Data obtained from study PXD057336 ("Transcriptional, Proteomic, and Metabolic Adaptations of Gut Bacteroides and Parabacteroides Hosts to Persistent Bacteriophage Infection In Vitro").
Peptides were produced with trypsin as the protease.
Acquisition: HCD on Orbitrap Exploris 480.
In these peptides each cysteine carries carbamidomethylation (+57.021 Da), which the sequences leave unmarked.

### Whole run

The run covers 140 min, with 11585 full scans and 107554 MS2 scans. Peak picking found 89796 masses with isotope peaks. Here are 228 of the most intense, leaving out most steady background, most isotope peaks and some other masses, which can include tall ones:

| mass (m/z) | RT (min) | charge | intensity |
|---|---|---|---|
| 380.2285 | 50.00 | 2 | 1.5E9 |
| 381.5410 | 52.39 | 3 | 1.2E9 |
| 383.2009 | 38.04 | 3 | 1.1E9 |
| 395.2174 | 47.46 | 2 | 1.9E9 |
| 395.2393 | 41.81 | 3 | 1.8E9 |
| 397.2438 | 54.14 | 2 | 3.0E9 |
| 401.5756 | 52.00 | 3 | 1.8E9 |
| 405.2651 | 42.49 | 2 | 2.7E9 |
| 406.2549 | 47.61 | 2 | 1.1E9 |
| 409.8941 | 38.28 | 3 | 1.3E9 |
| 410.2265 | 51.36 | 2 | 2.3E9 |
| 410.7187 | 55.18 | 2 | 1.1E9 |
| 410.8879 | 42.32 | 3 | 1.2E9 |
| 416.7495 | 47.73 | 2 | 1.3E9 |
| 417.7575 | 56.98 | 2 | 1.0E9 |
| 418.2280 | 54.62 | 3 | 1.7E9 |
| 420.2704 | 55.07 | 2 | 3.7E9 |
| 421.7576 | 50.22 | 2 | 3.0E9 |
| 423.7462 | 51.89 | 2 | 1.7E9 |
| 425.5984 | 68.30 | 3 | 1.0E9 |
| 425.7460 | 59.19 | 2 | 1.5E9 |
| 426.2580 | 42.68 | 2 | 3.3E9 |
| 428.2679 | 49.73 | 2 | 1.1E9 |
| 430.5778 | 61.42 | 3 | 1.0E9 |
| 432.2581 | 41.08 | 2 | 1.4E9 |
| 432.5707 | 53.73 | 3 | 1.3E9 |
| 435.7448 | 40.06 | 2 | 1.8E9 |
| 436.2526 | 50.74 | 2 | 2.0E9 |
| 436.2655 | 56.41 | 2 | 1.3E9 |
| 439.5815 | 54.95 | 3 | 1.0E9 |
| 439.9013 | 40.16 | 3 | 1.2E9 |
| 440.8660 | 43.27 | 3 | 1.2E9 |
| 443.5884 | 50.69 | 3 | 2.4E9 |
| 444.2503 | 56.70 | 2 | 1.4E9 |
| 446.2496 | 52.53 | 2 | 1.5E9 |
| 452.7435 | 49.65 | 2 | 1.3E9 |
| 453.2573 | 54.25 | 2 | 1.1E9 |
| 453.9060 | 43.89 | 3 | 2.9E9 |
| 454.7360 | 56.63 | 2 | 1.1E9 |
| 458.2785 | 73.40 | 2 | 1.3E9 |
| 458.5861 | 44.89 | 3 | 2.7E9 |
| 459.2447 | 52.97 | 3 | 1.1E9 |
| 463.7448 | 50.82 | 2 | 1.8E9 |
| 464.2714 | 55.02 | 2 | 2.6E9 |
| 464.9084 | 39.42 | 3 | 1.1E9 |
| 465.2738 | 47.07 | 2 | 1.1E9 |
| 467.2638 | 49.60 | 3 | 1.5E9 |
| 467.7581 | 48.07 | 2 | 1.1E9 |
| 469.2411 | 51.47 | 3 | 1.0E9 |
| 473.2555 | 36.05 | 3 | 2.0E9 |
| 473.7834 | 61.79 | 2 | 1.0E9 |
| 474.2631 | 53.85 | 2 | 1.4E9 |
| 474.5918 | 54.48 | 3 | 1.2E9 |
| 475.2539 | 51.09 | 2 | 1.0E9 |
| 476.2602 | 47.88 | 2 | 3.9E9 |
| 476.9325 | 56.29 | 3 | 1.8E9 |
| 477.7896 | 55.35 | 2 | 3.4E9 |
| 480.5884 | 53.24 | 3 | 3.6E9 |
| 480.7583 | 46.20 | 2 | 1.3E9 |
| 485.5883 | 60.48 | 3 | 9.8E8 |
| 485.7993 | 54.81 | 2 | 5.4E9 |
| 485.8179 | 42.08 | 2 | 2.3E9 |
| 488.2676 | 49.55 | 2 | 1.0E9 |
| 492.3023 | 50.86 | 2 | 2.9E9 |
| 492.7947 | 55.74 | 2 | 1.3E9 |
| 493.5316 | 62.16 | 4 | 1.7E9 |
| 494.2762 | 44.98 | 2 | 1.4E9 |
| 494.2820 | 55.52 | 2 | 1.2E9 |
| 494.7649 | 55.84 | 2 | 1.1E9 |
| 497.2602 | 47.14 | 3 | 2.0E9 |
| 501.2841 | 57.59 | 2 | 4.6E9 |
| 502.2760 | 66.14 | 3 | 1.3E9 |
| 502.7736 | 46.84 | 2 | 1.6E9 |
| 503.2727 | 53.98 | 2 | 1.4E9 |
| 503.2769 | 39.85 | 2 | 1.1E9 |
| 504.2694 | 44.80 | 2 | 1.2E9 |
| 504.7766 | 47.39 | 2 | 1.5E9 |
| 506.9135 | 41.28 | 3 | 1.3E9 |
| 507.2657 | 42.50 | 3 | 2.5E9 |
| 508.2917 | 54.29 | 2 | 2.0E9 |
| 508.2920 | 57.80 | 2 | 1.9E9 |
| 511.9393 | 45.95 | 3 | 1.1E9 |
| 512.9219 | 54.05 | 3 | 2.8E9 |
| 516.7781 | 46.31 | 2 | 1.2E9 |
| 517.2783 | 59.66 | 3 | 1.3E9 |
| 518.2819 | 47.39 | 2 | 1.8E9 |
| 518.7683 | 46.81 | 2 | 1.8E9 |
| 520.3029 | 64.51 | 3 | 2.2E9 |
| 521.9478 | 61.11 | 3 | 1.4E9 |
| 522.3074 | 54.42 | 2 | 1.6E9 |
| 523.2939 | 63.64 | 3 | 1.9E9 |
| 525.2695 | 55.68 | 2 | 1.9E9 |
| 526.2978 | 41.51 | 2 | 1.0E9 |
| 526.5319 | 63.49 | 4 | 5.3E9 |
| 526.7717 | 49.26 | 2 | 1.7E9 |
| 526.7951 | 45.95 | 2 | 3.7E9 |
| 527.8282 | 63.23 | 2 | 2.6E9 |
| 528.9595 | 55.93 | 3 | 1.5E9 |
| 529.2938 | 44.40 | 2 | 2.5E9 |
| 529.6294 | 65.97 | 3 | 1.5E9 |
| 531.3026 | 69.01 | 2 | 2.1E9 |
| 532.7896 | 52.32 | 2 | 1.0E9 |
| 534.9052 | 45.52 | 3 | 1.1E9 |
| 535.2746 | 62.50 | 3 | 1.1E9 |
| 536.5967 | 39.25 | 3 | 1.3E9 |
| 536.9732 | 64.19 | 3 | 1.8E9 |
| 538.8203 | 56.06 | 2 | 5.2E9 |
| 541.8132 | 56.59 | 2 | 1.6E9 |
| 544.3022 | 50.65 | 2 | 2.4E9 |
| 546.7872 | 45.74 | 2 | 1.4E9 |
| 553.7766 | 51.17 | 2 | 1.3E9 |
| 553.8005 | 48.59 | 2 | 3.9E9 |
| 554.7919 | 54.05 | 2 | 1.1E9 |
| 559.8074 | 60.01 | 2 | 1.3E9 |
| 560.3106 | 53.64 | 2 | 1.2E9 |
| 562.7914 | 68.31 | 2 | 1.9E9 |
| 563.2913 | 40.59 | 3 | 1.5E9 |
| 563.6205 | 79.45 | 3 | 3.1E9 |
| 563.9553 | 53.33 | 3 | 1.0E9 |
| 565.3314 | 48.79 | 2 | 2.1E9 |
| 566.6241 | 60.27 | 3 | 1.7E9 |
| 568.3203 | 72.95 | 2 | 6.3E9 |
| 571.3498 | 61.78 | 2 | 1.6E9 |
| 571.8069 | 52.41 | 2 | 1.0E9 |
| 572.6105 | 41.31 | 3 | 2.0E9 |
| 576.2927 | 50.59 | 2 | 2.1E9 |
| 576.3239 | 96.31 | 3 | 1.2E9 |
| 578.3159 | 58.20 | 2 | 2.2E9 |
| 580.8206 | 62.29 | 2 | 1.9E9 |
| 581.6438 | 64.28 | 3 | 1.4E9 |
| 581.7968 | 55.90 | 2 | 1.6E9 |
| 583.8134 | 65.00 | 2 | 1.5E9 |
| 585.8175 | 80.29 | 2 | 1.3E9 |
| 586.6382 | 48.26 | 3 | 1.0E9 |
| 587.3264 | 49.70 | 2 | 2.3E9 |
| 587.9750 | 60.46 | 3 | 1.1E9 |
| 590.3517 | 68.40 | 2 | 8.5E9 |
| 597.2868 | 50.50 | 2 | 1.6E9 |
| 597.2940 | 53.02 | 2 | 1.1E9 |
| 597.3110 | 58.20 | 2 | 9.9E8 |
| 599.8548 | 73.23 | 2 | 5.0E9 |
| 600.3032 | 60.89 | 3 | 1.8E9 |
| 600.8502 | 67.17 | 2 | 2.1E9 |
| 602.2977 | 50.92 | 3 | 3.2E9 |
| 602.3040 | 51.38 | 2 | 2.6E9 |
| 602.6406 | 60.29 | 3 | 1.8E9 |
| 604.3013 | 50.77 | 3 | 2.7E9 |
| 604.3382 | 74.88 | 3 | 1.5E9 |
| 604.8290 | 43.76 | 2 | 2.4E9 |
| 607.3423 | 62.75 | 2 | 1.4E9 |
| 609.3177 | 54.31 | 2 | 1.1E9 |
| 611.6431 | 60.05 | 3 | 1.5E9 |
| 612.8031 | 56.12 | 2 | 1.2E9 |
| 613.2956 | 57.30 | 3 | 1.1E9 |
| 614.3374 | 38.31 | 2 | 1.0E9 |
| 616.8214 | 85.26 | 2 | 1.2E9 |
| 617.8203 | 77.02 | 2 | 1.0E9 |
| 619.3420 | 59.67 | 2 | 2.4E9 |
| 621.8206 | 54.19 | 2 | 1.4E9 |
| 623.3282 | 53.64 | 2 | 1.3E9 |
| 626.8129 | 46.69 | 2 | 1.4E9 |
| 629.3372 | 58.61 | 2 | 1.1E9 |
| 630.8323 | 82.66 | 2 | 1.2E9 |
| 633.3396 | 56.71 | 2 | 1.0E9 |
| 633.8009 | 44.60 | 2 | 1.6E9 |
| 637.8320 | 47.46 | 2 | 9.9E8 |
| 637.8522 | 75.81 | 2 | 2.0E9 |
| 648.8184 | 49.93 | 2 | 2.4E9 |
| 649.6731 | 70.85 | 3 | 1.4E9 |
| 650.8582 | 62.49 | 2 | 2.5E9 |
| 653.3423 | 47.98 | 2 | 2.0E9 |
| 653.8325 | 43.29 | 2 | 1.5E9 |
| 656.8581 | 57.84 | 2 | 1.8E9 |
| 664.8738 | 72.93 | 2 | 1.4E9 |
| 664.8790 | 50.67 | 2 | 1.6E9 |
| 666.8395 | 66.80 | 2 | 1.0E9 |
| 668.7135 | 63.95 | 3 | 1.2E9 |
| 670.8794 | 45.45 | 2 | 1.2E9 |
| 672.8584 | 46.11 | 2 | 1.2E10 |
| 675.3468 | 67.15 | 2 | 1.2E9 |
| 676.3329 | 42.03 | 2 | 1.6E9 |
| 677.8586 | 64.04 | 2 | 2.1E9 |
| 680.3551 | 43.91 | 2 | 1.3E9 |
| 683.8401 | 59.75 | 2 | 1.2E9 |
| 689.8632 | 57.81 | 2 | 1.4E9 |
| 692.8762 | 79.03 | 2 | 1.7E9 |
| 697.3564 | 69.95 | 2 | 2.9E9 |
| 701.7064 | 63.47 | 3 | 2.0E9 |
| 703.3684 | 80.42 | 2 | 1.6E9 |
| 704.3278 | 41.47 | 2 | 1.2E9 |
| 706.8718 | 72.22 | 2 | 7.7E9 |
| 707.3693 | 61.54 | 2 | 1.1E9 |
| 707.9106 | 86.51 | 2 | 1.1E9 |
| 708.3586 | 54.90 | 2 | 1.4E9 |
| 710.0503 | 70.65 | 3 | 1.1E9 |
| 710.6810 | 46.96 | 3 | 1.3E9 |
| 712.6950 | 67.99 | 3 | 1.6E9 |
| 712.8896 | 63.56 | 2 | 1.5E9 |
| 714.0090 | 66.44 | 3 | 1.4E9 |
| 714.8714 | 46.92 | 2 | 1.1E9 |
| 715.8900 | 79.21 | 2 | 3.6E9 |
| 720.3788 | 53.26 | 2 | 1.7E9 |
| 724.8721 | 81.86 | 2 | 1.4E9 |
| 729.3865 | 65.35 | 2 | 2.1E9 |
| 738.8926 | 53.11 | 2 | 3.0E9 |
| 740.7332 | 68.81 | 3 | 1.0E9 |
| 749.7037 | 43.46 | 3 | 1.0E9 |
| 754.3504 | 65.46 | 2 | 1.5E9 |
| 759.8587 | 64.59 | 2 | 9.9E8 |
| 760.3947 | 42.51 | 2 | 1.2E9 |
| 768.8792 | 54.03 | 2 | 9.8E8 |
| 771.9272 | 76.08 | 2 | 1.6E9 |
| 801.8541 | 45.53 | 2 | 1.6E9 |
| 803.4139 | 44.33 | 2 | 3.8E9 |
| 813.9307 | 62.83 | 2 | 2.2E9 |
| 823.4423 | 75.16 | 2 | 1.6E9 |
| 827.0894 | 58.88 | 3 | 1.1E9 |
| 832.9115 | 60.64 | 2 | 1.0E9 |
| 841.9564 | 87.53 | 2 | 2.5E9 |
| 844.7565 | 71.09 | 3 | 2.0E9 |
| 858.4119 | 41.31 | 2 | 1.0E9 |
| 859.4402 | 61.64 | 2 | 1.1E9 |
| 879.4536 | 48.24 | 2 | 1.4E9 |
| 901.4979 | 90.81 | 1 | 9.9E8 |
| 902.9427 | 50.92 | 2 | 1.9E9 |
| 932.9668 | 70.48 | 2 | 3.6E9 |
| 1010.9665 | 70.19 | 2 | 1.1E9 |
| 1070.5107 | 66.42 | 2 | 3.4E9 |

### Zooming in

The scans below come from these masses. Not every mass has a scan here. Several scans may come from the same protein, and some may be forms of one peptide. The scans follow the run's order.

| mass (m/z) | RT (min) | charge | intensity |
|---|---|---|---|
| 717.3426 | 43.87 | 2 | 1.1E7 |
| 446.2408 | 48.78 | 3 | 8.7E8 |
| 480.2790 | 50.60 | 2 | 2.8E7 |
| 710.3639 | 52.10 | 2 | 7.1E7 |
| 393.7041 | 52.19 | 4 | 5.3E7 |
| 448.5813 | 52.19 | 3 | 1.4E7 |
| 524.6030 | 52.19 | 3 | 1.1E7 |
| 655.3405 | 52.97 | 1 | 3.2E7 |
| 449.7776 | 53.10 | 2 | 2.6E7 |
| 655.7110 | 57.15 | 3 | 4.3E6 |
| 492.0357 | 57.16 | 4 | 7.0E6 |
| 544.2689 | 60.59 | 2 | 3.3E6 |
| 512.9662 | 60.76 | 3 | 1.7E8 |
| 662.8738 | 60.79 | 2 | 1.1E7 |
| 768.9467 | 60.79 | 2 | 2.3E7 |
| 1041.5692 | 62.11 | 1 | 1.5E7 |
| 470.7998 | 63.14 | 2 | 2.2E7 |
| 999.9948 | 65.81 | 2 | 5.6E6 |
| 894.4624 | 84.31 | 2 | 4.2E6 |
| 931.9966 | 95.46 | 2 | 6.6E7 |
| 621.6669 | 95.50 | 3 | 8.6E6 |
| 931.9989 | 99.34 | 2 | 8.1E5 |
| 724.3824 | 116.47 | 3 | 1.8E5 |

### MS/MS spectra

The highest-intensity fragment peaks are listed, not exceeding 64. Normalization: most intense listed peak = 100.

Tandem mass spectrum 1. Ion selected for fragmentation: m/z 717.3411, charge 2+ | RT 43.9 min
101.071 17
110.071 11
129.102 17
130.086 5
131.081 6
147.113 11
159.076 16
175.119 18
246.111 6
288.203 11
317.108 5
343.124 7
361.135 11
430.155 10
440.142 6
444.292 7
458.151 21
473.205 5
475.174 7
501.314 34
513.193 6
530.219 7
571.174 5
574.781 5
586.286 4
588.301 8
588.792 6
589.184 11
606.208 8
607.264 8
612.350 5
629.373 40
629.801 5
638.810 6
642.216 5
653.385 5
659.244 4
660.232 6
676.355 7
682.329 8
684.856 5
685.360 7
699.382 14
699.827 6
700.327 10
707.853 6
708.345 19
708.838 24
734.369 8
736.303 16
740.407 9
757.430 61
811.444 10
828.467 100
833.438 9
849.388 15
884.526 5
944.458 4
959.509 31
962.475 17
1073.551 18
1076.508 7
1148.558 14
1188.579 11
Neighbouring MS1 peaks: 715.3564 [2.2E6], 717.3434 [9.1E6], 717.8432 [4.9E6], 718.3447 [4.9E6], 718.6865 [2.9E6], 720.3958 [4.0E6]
Candidate: TGSDNMAQQGGVIR
Confidence in the match: 99%
Source protein: TonB-dependent receptor (DWX27_13670, A0A3E4KWN5, Bacteroides intestinalis)
Peak labels: Imm-Q (101.071); a(2) (131.081); b(2) (159.076); y(1) (175.119); b(3) (246.111); y(2) (288.203); SDN internal (317.108); b(4)-H2O (343.124); b(4) (361.135); y(4) (444.292); b(5)-NH3 (458.151); b(5) (475.174); y(5) (501.314); y(6)-NH3 (612.350); y(6) (629.373); y(12)-NH3(2+) (629.801); b(7)-H2O (659.244); b(7)-NH3 (660.232); y(7)-NH3 (740.407); y(7) (757.430); y(8)-NH3 (811.444); y(8) (828.467); y(9) (959.509); y(10) (1073.551); y(11) (1188.579)

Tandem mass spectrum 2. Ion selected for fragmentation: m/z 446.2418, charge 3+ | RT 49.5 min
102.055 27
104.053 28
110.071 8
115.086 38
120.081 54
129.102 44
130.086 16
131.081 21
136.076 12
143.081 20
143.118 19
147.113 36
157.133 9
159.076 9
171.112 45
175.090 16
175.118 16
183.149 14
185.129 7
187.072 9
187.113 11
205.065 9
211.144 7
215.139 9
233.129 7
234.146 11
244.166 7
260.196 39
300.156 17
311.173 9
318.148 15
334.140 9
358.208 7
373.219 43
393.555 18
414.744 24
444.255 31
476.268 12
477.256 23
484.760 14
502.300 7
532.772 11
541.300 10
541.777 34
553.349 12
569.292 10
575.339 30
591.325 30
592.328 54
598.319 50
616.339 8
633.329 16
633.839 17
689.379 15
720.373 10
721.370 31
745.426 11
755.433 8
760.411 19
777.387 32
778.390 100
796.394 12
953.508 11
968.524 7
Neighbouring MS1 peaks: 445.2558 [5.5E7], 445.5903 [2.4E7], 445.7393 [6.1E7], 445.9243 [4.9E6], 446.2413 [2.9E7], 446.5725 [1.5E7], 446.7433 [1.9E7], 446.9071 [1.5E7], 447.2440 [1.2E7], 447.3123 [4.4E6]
Candidate: SAPISLEHGLQGK
Confidence in the match: 90%
Source protein: TonB-dependent receptor (DWX27_13670, A0A3E4KWN5, Bacteroides intestinalis)
Peak labels: Imm-E (102.055); Imm-H (110.071); y(1)-H2O (129.102); y(1)-NH3 (130.086); a(2) (131.081); y(1) (147.113); b(2) (159.076); y(11)(3+) (393.555); y(9)(2+) (484.760); y(5) (502.300); y(10)(2+) (541.300); y(12)-H2O(2+) (616.339); y(9) (968.524)

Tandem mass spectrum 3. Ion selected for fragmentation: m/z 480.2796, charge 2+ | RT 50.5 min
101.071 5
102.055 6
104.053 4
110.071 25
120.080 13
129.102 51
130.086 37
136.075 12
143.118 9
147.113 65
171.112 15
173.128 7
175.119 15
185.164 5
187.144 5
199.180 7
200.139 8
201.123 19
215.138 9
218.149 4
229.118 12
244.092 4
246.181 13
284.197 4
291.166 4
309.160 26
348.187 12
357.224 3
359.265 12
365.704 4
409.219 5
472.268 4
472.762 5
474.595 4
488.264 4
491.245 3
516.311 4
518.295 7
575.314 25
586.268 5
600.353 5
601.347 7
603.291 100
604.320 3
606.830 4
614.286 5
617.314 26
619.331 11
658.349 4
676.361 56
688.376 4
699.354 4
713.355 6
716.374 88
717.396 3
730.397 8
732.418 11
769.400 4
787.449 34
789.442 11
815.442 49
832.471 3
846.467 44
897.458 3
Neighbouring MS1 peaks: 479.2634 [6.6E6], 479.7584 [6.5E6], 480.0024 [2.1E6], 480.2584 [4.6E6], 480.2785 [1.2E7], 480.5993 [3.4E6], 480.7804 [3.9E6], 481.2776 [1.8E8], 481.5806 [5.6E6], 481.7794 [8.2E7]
Candidate: IGITGGIGSGK
Confidence in the match: 99%
Source protein: Dephospho-CoA kinase (coaE, Q89YY6, Bacteroides thetaiotaomicron)
Peak labels: y(1)-H2O (129.102); y(1)-NH3 (130.086); a(2) (143.118); y(1) (147.113); b(2) (171.112); b(3) (284.197); y(3) (291.166); y(4) (348.187); y(6) (518.295); y(7) (575.314); y(8)-H2O (658.349); y(8) (676.361); y(9) (789.442); y(10) (846.467)
Probably co-isolated: RTVMDLVK, 2+, precursor 481.28. Ions: y(2) (246.181); b(3) (357.224); y(3) (359.265); b(4) (488.264); b(5) (603.291); b(6) (716.374); b(7) (815.442)

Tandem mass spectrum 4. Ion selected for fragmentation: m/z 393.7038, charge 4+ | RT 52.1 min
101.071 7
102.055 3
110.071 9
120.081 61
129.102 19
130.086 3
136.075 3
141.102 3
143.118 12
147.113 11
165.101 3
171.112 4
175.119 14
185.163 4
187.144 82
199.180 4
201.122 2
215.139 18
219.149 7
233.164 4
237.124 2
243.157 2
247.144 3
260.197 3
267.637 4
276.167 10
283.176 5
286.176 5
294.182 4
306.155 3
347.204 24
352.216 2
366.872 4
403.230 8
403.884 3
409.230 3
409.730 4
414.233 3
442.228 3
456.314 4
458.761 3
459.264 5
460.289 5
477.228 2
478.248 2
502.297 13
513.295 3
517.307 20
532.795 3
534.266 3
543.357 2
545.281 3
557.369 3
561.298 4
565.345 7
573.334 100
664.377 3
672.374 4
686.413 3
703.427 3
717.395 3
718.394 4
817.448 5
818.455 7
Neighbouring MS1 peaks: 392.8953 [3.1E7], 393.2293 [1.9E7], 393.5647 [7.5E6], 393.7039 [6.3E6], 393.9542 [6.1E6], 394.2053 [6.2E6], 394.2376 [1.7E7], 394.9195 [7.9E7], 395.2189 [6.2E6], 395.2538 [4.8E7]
Candidate: KM[Oxidation]HDQVMETLPVK
Confidence in the match: 90%
Source protein: Sigma-70 family RNA polymerase sigma factor (GA424_23630, A0A6A2RJB7, Bacteroides xylanisolvens)
Peak labels: Imm-Q (101.071); Imm-E (102.055); Imm-H (110.071); y(1)-H2O (129.102); y(1)-NH3 (130.086); y(1) (147.113); y(7)(2+) (409.230); y(4) (456.314); y(8)(2+) (458.761); y(5) (557.369); y(6) (686.413); y(7) (817.448)

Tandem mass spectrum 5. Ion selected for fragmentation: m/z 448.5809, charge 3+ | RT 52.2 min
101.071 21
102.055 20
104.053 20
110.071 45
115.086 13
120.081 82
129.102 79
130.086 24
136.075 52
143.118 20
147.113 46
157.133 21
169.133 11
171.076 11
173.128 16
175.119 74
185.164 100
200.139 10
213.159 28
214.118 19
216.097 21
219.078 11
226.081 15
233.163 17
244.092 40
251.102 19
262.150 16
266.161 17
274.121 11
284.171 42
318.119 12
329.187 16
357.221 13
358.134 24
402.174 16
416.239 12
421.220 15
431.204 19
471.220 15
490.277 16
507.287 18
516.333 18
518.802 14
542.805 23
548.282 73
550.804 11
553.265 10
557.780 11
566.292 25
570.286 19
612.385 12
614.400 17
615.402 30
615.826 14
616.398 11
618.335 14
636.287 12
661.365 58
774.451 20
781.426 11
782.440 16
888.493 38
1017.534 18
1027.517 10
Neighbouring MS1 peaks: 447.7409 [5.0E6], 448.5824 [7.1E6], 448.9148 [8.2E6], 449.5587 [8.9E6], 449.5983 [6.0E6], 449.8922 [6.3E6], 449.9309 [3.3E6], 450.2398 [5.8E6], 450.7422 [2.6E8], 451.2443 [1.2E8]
Candidate: IVNENLLTYHK
Confidence in the match: 99%
Source protein: TonB-dependent receptor (DWX27_13670, A0A3E4KWN5, Bacteroides intestinalis)
Peak labels: Imm-E (102.055); Imm-H (110.071); y(1)-H2O (129.102); y(1)-NH3 (130.086); Imm-Y (136.075); y(1) (147.113); a(2) (185.164); b(2) (213.159); y(2)-H2O (266.161); y(2) (284.171); NEN internal (358.134); TYH internal (402.174); NENL internal (471.220); y(4) (548.282); b(5)-NH3 (553.265); y(9)-NH3(2+) (557.780); y(9)(2+) (566.292); b(5) (570.286); y(10)(2+) (615.826); y(5) (661.365); y(6) (774.451); y(7) (888.493); y(8) (1017.534)

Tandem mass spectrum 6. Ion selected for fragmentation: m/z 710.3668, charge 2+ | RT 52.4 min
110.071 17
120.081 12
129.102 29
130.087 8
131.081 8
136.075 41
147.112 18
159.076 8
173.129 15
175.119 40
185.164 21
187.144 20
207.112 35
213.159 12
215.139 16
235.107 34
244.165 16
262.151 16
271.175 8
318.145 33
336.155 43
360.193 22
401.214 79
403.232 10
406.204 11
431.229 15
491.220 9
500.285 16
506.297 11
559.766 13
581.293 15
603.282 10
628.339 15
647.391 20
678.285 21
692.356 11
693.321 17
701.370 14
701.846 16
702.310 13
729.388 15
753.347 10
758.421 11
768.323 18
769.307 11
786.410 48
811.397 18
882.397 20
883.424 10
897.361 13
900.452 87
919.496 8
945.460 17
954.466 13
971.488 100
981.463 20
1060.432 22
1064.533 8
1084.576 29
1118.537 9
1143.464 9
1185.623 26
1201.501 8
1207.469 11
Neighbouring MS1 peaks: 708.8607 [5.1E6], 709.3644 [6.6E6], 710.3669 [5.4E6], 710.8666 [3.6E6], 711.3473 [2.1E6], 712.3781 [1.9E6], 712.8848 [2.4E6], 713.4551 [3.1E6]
Candidate: AYTLANGTQVPER
Confidence in the match: 99%
Source protein: Single-stranded DNA-binding protein (ssb, A0A415A0G3, Bacteroides intestinalis)
Peak labels: GT-CO internal (131.081); Imm-Y (136.075); GT internal (159.076); y(1) (175.119); TL-CO internal (187.144); a(2) (207.112); TL internal (215.139); b(2) (235.107); b(3)-H2O (318.145); b(3) (336.155); y(3) (401.214); b(4)-H2O (431.229); y(4) (500.285); y(5) (628.339); p-NH3(2+) (701.846); y(6) (729.388); y(7) (786.410); y(8)-NH3 (883.424); y(8) (900.452); y(9)-NH3 (954.466); y(9) (971.488); y(10) (1084.576); y(11) (1185.623)

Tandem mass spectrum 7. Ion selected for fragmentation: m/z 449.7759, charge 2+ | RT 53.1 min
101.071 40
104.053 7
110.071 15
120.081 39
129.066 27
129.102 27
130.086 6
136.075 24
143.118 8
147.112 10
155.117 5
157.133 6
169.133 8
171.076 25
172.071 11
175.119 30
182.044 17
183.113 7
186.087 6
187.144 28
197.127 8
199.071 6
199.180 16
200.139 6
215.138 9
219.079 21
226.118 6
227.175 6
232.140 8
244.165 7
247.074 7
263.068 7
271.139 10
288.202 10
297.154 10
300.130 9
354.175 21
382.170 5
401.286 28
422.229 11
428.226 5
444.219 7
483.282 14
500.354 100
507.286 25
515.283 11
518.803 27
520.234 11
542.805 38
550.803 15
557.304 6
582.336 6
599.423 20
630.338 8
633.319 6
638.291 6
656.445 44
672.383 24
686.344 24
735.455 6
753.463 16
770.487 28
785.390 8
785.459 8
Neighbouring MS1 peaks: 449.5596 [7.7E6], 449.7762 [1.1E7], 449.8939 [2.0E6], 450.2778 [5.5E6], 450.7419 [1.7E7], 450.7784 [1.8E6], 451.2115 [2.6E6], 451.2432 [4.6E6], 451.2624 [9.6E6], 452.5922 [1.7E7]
Candidate: GANGVVLIR
Confidence in the match: 99%
Source protein: TonB-dependent receptor (DWX27_13670, A0A3E4KWN5, Bacteroides intestinalis)
Peak labels: a(2) (101.071); b(2) (129.066); y(1) (175.119); NGV internal (271.139); y(2) (288.202); b(4) (300.130); b(5)-NH3 (382.170); y(3) (401.286); y(4) (500.354); y(5) (599.423); y(6) (656.445); y(7)-NH3 (753.463); y(7) (770.487)

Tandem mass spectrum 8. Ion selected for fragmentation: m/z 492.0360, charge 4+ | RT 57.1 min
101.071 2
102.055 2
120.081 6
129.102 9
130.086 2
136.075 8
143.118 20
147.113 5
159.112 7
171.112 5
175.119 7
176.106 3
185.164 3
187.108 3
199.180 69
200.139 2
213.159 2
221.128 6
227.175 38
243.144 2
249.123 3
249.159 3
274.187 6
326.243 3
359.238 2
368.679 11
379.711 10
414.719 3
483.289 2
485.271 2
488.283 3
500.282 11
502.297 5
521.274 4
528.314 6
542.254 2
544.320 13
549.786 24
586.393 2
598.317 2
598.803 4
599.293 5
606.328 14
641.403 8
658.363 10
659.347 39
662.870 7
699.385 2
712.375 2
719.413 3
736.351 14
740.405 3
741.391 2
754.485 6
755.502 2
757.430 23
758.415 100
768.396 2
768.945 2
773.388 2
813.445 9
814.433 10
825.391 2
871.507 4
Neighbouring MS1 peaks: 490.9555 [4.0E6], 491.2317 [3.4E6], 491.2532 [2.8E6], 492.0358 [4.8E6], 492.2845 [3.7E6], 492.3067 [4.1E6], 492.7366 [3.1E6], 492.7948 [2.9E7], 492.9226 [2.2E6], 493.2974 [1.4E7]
Candidate: SVNKVILIGNVGRDPEVR
Confidence in the match: 99%
Source protein: Single-stranded DNA-binding protein (ssb, A0A415A0G3, Bacteroides intestinalis)
Peak labels: Imm-E (102.055); a(2) (159.112); y(1) (175.119); b(2) (187.108); y(2) (274.187); y(7)(2+) (414.719); y(4) (500.282); y(9)(2+) (521.274); b(5) (528.314); y(10)(2+) (549.786); y(11)(2+) (606.328); b(6) (641.403); y(12)(2+) (662.870); y(13)(2+) (719.413); b(7) (754.485); y(14)(2+) (768.945)

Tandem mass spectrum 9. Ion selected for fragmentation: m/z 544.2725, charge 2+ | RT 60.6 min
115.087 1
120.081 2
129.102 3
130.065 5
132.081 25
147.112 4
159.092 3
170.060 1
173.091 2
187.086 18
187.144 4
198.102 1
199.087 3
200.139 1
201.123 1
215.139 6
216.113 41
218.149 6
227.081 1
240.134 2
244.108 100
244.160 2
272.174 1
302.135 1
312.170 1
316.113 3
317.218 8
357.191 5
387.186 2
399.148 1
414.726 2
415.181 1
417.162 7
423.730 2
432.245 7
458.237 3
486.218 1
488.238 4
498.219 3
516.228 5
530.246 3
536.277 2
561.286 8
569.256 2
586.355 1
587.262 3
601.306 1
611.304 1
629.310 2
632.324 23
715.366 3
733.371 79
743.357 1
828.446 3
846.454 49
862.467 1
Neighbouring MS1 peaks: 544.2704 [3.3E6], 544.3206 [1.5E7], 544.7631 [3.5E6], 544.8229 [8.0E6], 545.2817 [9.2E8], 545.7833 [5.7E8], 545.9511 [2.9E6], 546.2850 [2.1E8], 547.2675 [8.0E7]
Candidate: no confident match

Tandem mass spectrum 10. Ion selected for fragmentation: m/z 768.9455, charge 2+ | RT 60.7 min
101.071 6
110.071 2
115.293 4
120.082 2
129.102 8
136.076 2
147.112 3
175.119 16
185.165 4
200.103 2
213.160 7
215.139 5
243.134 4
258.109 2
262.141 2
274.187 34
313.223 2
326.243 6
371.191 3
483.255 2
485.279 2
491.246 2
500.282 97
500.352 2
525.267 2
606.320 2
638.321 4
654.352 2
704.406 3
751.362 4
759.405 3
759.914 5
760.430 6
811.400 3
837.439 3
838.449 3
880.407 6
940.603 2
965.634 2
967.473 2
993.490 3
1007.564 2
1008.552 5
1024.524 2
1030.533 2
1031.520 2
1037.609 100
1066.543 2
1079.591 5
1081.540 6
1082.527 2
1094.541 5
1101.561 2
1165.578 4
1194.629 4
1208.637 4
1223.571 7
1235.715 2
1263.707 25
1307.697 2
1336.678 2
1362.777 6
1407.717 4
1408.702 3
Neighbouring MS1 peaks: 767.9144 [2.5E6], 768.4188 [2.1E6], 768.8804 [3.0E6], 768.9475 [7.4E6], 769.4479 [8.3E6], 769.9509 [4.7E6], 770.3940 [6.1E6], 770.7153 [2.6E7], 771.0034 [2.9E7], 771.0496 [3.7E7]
Against scan 8, this peptide measures about 428.24 Da lighter. Shared peaks include that scan's y(1), y(2) and y(4). Moved by the same mass: scan 8's b(6) to 213.160 (b(2) here), b(7) to 326.243 (b(3) here).
Candidate: VILIGNVGRDPEVR
Confidence in the match: 90%
Source protein: Single-stranded DNA-binding protein (ssb, A0A415A0G3, Bacteroides intestinalis)
Peak labels: y(1) (175.119); a(2) (185.165); b(2) (213.160); y(2) (274.187); b(3) (326.243); y(4)-NH3 (483.255); y(4) (500.282); y(12)-NH3(2+) (654.352); p-NH3(2+) (760.430); y(7)-NH3 (811.400); y(9)-NH3 (1024.524); b(10) (1037.609); y(10)-NH3 (1081.540); y(11)-NH3 (1194.629); a(12) (1235.715); b(12) (1263.707); y(12)-NH3 (1307.697); b(13) (1362.777)

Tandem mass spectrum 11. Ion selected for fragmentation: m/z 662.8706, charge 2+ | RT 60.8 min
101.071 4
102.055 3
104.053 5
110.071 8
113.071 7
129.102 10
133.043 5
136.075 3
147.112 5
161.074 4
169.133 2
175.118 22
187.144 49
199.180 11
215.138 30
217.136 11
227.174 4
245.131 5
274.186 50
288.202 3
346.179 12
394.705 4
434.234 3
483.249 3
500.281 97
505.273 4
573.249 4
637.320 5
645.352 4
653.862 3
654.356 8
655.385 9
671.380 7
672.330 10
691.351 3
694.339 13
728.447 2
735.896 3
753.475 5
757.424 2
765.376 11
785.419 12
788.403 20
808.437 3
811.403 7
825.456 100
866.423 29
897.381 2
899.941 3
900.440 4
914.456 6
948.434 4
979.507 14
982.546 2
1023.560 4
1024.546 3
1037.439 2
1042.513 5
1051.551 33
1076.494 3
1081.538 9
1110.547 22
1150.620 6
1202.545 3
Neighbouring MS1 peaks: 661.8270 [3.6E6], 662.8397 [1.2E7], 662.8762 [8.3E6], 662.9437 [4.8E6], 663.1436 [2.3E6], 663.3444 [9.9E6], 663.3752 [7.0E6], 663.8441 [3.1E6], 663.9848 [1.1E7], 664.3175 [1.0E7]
Relative to scan 10, the neutral mass is about 212.15 Da lighter. The two peak together, so the shorter may have broken off the longer in the ion source. Recurring here: scan 10's y(1), y(2) and y(4). Moved by the same mass: scan 10's b(10) to 825.456 (b(8) here), b(12) to 1051.551 (b(10) here), b(13) to 1150.620 (b(11) here).
Candidate: LIGNVGRDPEVR
Confidence in the match: 55%
Source protein: Single-stranded DNA-binding protein (ssb, A0A415A0G3, Bacteroides intestinalis), if the peptide is right
Peak labels: Imm-E (102.055); y(1) (175.118); a(2) (199.180); b(2) (227.174); y(2) (274.186); y(4) (500.281); p-H2O(2+) (653.862); p-NH3(2+) (654.356); b(8)-NH3 (808.437); y(7)-NH3 (811.403); b(8) (825.456); a(10) (1023.560); b(10) (1051.551); y(10)-NH3 (1081.538); b(11) (1150.620)

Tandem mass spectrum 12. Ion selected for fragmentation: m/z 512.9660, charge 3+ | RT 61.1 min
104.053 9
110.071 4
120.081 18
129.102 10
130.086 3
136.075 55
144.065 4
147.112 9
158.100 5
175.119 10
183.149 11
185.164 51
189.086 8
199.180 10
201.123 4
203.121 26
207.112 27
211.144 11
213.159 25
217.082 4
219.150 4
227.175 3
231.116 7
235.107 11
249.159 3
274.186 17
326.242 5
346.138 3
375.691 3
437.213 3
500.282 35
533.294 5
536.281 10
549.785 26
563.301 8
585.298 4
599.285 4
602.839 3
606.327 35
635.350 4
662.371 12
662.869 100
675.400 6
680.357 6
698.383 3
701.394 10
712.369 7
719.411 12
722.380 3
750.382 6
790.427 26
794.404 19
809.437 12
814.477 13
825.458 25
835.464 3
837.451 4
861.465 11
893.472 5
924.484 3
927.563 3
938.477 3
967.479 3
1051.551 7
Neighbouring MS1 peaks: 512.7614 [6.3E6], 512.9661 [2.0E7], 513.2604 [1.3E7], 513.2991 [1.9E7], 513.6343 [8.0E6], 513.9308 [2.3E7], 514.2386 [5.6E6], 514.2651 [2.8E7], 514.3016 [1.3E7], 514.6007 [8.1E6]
Same neutral mass as scan 10, in a different charge state and at about the same time. Shared peaks include that scan's b(2), b(3), y(1), y(2) and y(4).
Candidate: VILIGNVGRDPEVR
Confidence in the match: 99%
Source protein: Single-stranded DNA-binding protein (ssb, A0A415A0G3, Bacteroides intestinalis)
Peak labels: y(1) (175.119); a(2) (185.164); b(2) (213.159); y(2) (274.186); b(3) (326.242); y(4) (500.282); y(10)(2+) (549.785); y(11)(2+) (606.327); y(12)(2+) (662.869); y(13)(2+) (719.411)
Probably co-isolated: MVNFSLEGK, 2+, precursor 512.76. Ions: y(1) (147.112); b(2) (231.116); y(5) (533.294); y(6) (680.357); y(7) (794.404); y(8) (893.472)

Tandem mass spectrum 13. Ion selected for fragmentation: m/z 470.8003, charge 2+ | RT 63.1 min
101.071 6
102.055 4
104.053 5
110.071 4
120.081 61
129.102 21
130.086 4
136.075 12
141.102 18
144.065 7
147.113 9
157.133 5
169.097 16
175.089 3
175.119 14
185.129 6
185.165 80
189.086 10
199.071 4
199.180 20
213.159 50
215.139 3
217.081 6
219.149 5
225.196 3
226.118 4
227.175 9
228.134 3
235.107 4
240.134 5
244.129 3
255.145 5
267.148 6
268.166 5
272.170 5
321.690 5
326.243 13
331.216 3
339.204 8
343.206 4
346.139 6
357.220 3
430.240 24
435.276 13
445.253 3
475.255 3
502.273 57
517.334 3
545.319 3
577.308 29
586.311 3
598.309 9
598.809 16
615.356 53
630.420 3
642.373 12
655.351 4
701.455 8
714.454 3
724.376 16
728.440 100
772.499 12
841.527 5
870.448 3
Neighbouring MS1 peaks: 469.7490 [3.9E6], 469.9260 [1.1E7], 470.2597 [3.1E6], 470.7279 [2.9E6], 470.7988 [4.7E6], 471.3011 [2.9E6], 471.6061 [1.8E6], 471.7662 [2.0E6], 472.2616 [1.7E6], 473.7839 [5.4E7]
Against scan 12, this peptide measures about 596.29 Da lighter. Recurring here: that scan's b(2), b(3) and y(1).
Candidate: VILIGNVGR
Confidence in the match: 99%
Source protein: Single-stranded DNA-binding protein (ssb, A0A415A0G3, Bacteroides intestinalis)
Peak labels: y(1) (175.119); a(2) (185.165); IL-CO internal (199.180); b(2) (213.159); IL internal (227.175); b(3) (326.243); y(4) (445.253); y(5) (502.273); y(6) (615.356); y(7) (728.440); y(8) (841.527)

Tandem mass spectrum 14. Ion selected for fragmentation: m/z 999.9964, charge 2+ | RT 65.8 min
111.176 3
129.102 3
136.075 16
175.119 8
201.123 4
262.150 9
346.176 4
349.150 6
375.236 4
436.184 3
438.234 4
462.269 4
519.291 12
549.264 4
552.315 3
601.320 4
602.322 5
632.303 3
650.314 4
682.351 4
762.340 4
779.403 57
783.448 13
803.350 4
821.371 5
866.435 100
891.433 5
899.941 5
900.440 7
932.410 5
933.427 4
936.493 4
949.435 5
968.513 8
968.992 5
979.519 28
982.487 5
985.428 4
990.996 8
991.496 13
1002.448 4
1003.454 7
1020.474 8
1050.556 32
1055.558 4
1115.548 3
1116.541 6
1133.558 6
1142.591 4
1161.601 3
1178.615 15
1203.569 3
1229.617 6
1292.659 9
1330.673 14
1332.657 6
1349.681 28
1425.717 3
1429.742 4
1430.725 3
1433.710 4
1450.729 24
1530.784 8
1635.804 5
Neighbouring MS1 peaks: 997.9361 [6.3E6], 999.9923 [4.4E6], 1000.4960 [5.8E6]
Candidate: LSYGQTGNQAISPYGSLSR
Confidence in the match: 99%
Source protein: TonB-dependent receptor (DWX27_13670, A0A3E4KWN5, Bacteroides intestinalis)
Peak labels: Imm-Y (136.075); y(1) (175.119); b(2) (201.123); y(2) (262.150); b(3)-H2O (346.176); YGQ internal (349.150); y(3) (375.236); SYGQ internal (436.184); y(4) (462.269); y(5) (519.291); b(5) (549.264); b(6)-H2O (632.303); b(6) (650.314); y(6) (682.351); y(7) (779.403); b(8) (821.371); y(8) (866.435); y(17)-NH3(2+) (891.433); y(17)(2+) (899.941); y(17)(2+) iso1 (900.440); b(9)-NH3 (932.410); b(9) (949.435); y(9) (979.519); p-H2O(2+) (990.996); p-H2O(2+) iso1 (991.496); b(10)-NH3 (1003.454); b(10) (1020.474); y(10) (1050.556); b(11)-H2O (1115.548); b(11)-NH3 (1116.541); b(11) (1133.558); y(11) (1178.615); b(12)-NH3 (1203.569); y(12) (1292.659); y(13)-NH3 (1332.657); y(13) (1349.681); y(14)-NH3 (1433.710); y(14) (1450.729); y(16) (1635.804)

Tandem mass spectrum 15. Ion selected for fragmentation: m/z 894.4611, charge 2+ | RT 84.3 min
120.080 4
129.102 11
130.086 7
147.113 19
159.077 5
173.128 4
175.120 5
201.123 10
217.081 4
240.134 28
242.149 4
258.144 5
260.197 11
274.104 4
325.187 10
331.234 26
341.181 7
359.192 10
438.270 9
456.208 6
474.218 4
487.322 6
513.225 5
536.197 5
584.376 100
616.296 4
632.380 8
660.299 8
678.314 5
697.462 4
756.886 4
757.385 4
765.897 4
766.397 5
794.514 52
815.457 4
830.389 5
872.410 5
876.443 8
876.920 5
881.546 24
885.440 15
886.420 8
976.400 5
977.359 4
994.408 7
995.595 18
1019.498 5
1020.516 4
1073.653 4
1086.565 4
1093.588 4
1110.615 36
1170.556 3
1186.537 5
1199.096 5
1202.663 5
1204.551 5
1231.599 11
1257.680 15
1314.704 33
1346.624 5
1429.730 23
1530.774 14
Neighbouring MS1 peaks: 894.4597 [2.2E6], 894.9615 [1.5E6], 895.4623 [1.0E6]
Candidate: GTVTDGFDNSPLPGVAIK
Confidence in the match: 99%
Source protein: TonB-dependent receptor (DWX27_13670, A0A3E4KWN5, Bacteroides intestinalis)
Peak labels: Imm-F (120.080); y(1)-H2O (129.102); y(1)-NH3 (130.086); y(1) (147.113); b(2) (159.077); TV-CO internal (173.128); TV internal (201.123); TD internal (217.081); b(3)-H2O (240.134); b(3) (258.144); y(2) (260.197); TDG internal (274.104); PGVA internal (325.187); y(3) (331.234); b(4)-H2O (341.181); b(4) (359.192); PGVAI internal (438.270); b(5)-H2O (456.208); b(5) (474.218); y(5) (487.322); b(6)-H2O (513.225); y(6) (584.376); b(7)-H2O (660.299); b(7) (678.314); y(7) (697.462); y(15)-H2O(2+) (756.886); y(15)-NH3(2+) (757.385); y(15)(2+) (765.897); y(15)(2+) iso1 (766.397); y(8) (794.514); y(9) (881.546); b(10)-H2O (976.400); b(10) (994.408); y(10) (995.595); y(11)-NH3 (1093.588); y(11) (1110.615); b(12)-H2O (1186.537); b(12) (1204.551); y(12) (1257.680); y(13) (1314.704); y(14) (1429.730); y(15) (1530.774)

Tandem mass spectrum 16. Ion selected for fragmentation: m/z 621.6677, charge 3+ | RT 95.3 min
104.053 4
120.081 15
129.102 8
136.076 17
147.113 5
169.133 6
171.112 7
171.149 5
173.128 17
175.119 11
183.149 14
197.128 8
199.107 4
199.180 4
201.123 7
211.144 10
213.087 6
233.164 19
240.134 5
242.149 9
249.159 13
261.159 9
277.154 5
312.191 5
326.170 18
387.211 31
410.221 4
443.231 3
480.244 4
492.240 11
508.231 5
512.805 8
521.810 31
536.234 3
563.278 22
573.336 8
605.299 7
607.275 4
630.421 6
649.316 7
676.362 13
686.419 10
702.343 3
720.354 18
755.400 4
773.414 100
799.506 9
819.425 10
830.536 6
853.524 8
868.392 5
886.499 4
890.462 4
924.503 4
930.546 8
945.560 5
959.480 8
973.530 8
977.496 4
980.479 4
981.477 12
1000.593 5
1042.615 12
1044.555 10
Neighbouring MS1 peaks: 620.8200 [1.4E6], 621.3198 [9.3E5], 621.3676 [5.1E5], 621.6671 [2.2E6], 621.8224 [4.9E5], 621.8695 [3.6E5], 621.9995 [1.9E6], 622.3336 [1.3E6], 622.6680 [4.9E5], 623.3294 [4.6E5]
Candidate: YLDSGIAVASLPLATTDR
Confidence in the match: 99%
Source protein: Single-stranded DNA-binding protein (ssb, A0A415A0G3, Bacteroides intestinalis)
Peak labels: Imm-Y (136.076); GI internal (171.112); SL-CO internal (173.128); y(1) (175.119); LP-CO internal (183.149); SL internal (201.123); LP internal (211.144); GIA internal (242.149); a(2) (249.159); b(2) (277.154); y(7)(2+) (387.211); y(4) (492.240); b(5) (536.234); y(5) (563.278); b(6) (649.316); y(6) (676.362); b(7)-H2O (702.343); b(7) (720.354); y(7)-H2O (755.400); y(7) (773.414); b(8) (819.425); y(8) (886.499); b(9) (890.462); b(10)-H2O (959.480); y(9) (973.530); b(10) (977.496)

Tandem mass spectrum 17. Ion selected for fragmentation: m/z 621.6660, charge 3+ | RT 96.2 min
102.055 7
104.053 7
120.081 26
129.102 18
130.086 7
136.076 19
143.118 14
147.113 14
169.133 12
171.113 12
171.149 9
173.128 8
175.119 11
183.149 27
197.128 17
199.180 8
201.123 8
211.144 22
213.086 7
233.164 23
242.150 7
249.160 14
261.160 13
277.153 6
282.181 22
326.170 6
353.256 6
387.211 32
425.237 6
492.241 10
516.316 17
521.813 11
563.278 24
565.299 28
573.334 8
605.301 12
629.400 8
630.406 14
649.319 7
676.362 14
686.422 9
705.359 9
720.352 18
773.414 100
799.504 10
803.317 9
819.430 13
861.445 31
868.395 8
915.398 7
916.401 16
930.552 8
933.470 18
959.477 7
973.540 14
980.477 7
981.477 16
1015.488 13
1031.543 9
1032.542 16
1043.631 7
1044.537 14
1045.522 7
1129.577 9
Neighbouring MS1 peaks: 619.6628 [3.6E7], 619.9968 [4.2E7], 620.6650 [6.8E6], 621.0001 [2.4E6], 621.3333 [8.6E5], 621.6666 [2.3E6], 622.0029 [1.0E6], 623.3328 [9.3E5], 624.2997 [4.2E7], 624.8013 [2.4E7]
Same precursor as scan 16. Recurring here: scan 16's b(7), b(8), y(1), y(4), y(5), y(6), y(7) and y(7)(2+).
Candidate: YLDSGIAVASLPLATTDR
Confidence in the match: 99%
Source protein: Single-stranded DNA-binding protein (ssb, A0A415A0G3, Bacteroides intestinalis)
Peak labels: Imm-Y (136.076); y(1) (175.119); GIA internal (242.150); a(2) (249.160); b(2) (277.153); PLA internal (282.181); y(7)(2+) (387.211); y(4) (492.241); y(5) (563.278); b(6) (649.319); y(6) (676.362); b(7) (720.352); y(7) (773.414); b(8) (819.430); b(10)-H2O (959.477)

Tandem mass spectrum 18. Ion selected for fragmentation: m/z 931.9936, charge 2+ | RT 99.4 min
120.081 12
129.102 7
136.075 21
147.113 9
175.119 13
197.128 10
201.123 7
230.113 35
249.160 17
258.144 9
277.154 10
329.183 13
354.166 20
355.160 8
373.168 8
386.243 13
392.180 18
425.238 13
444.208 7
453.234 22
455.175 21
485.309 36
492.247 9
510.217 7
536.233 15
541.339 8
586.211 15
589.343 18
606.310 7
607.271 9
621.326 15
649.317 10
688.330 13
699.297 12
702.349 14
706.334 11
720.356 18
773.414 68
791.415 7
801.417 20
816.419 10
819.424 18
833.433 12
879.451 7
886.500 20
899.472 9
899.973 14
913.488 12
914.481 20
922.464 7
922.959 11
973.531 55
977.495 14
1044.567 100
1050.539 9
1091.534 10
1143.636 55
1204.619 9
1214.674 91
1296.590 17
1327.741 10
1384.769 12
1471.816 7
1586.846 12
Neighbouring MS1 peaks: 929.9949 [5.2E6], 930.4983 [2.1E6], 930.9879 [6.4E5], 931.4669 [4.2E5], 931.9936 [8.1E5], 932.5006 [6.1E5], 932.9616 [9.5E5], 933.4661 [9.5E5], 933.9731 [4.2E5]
The same neutral mass as scan 17, at another charge, but 3 min later. The peaks in common include scan 17's b(2), b(6), b(7), b(8), y(1), y(4) and y(7).
Candidate: YLDSGIAVASLPLATTDR
Confidence in the match: 99%
Source protein: Single-stranded DNA-binding protein (ssb, A0A415A0G3, Bacteroides intestinalis)
Peak labels: Imm-Y (136.075); y(1) (175.119); SL internal (201.123); a(2) (249.160); SGI internal (258.144); b(2) (277.154); SGIA internal (329.183); b(3) (392.180); y(4) (492.247); b(5) (536.233); a(6) (621.326); b(6) (649.317); b(7)-H2O (702.349); b(7) (720.356); y(7) (773.414); b(8)-H2O (801.417); b(8) (819.424); y(8) (886.500); y(9) (973.531); b(10) (977.495); y(10) (1044.567); y(11) (1143.636); y(12) (1214.674); y(13) (1327.741); y(14) (1384.769); y(15) (1471.816); y(16) (1586.846)

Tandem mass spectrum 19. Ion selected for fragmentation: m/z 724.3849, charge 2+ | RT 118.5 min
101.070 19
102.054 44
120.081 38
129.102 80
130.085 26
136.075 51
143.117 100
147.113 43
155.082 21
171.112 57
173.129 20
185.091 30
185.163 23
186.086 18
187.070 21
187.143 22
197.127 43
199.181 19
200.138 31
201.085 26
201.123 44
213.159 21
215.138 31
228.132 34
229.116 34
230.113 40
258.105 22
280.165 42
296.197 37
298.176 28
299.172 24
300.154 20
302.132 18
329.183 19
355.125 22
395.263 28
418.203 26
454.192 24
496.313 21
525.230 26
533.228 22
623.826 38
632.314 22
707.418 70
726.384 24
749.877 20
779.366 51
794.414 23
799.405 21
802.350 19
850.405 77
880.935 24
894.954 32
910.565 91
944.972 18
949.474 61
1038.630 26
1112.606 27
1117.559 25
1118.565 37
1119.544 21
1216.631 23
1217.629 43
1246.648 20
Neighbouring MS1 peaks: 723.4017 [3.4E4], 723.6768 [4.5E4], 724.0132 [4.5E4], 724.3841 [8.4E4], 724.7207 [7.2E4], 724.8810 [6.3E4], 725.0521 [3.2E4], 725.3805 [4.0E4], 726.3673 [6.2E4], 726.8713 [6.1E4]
Candidate: unknown

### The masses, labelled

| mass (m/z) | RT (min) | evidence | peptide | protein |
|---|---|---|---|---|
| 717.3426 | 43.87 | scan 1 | TGSDNMAQQGGVIR | TonB-dependent receptor (A0A3E4KWN5) |
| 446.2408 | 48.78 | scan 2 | SAPISLEHGLQGK | TonB-dependent receptor (A0A3E4KWN5) |
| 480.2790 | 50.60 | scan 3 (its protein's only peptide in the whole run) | IGITGGIGSGK | coaE (rests on one peptide) |
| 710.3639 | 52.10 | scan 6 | AYTLANGTQVPER | ssb |
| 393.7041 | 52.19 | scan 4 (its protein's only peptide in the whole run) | KM[Oxidation]HDQVMETLPVK | Sigma-70 family RNA polymerase sigma factor (A0A6A2RJB7) (rests on one peptide) |
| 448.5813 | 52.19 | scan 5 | IVNENLLTYHK | TonB-dependent receptor (A0A3E4KWN5) |
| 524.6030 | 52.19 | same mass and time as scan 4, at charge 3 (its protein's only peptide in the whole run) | KM[Oxidation]HDQVMETLPVK | Sigma-70 family RNA polymerase sigma factor (A0A6A2RJB7) (rests on one peptide) |
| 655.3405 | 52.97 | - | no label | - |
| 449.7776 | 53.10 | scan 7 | GANGVVLIR | TonB-dependent receptor (A0A3E4KWN5) |
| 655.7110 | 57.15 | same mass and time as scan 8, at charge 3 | SVNKVILIGNVGRDPEVR | ssb |
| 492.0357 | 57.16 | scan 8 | SVNKVILIGNVGRDPEVR | ssb |
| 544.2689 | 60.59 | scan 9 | no label | - |
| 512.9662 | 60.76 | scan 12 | VILIGNVGRDPEVR | ssb |
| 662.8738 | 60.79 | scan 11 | LIGNVGRDPEVR (uncertain) | ssb, if the peptide is right |
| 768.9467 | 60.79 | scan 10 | VILIGNVGRDPEVR | ssb |
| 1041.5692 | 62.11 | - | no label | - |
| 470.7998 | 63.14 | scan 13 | VILIGNVGR | ssb |
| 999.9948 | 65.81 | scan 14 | LSYGQTGNQAISPYGSLSR | TonB-dependent receptor (A0A3E4KWN5) |
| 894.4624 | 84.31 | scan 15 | GTVTDGFDNSPLPGVAIK | TonB-dependent receptor (A0A3E4KWN5) |
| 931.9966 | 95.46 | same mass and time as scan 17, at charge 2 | YLDSGIAVASLPLATTDR | ssb |
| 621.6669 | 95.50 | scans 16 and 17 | YLDSGIAVASLPLATTDR | ssb |
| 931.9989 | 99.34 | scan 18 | YLDSGIAVASLPLATTDR | ssb |
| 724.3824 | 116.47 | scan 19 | no label | - |

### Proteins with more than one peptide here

- Scans 1, 2, 5, 7, 14 and 15: 6 peptides of TonB-dependent receptor (DWX27_13670, A0A3E4KWN5, Bacteroides intestinalis). These scans cover residues 32-49, 137-149, 240-248, 412-425, 524-534 and 659-677 of its 1055 residues.
- Scans 6, 8, 10, 12, 13, 16, 17 and 18: 5 peptides of Single-stranded DNA-binding protein (ssb, A0A415A0G3, Bacteroides intestinalis). These scans cover residues 2-50 of its 152 residues. Scan 11 may belong here too.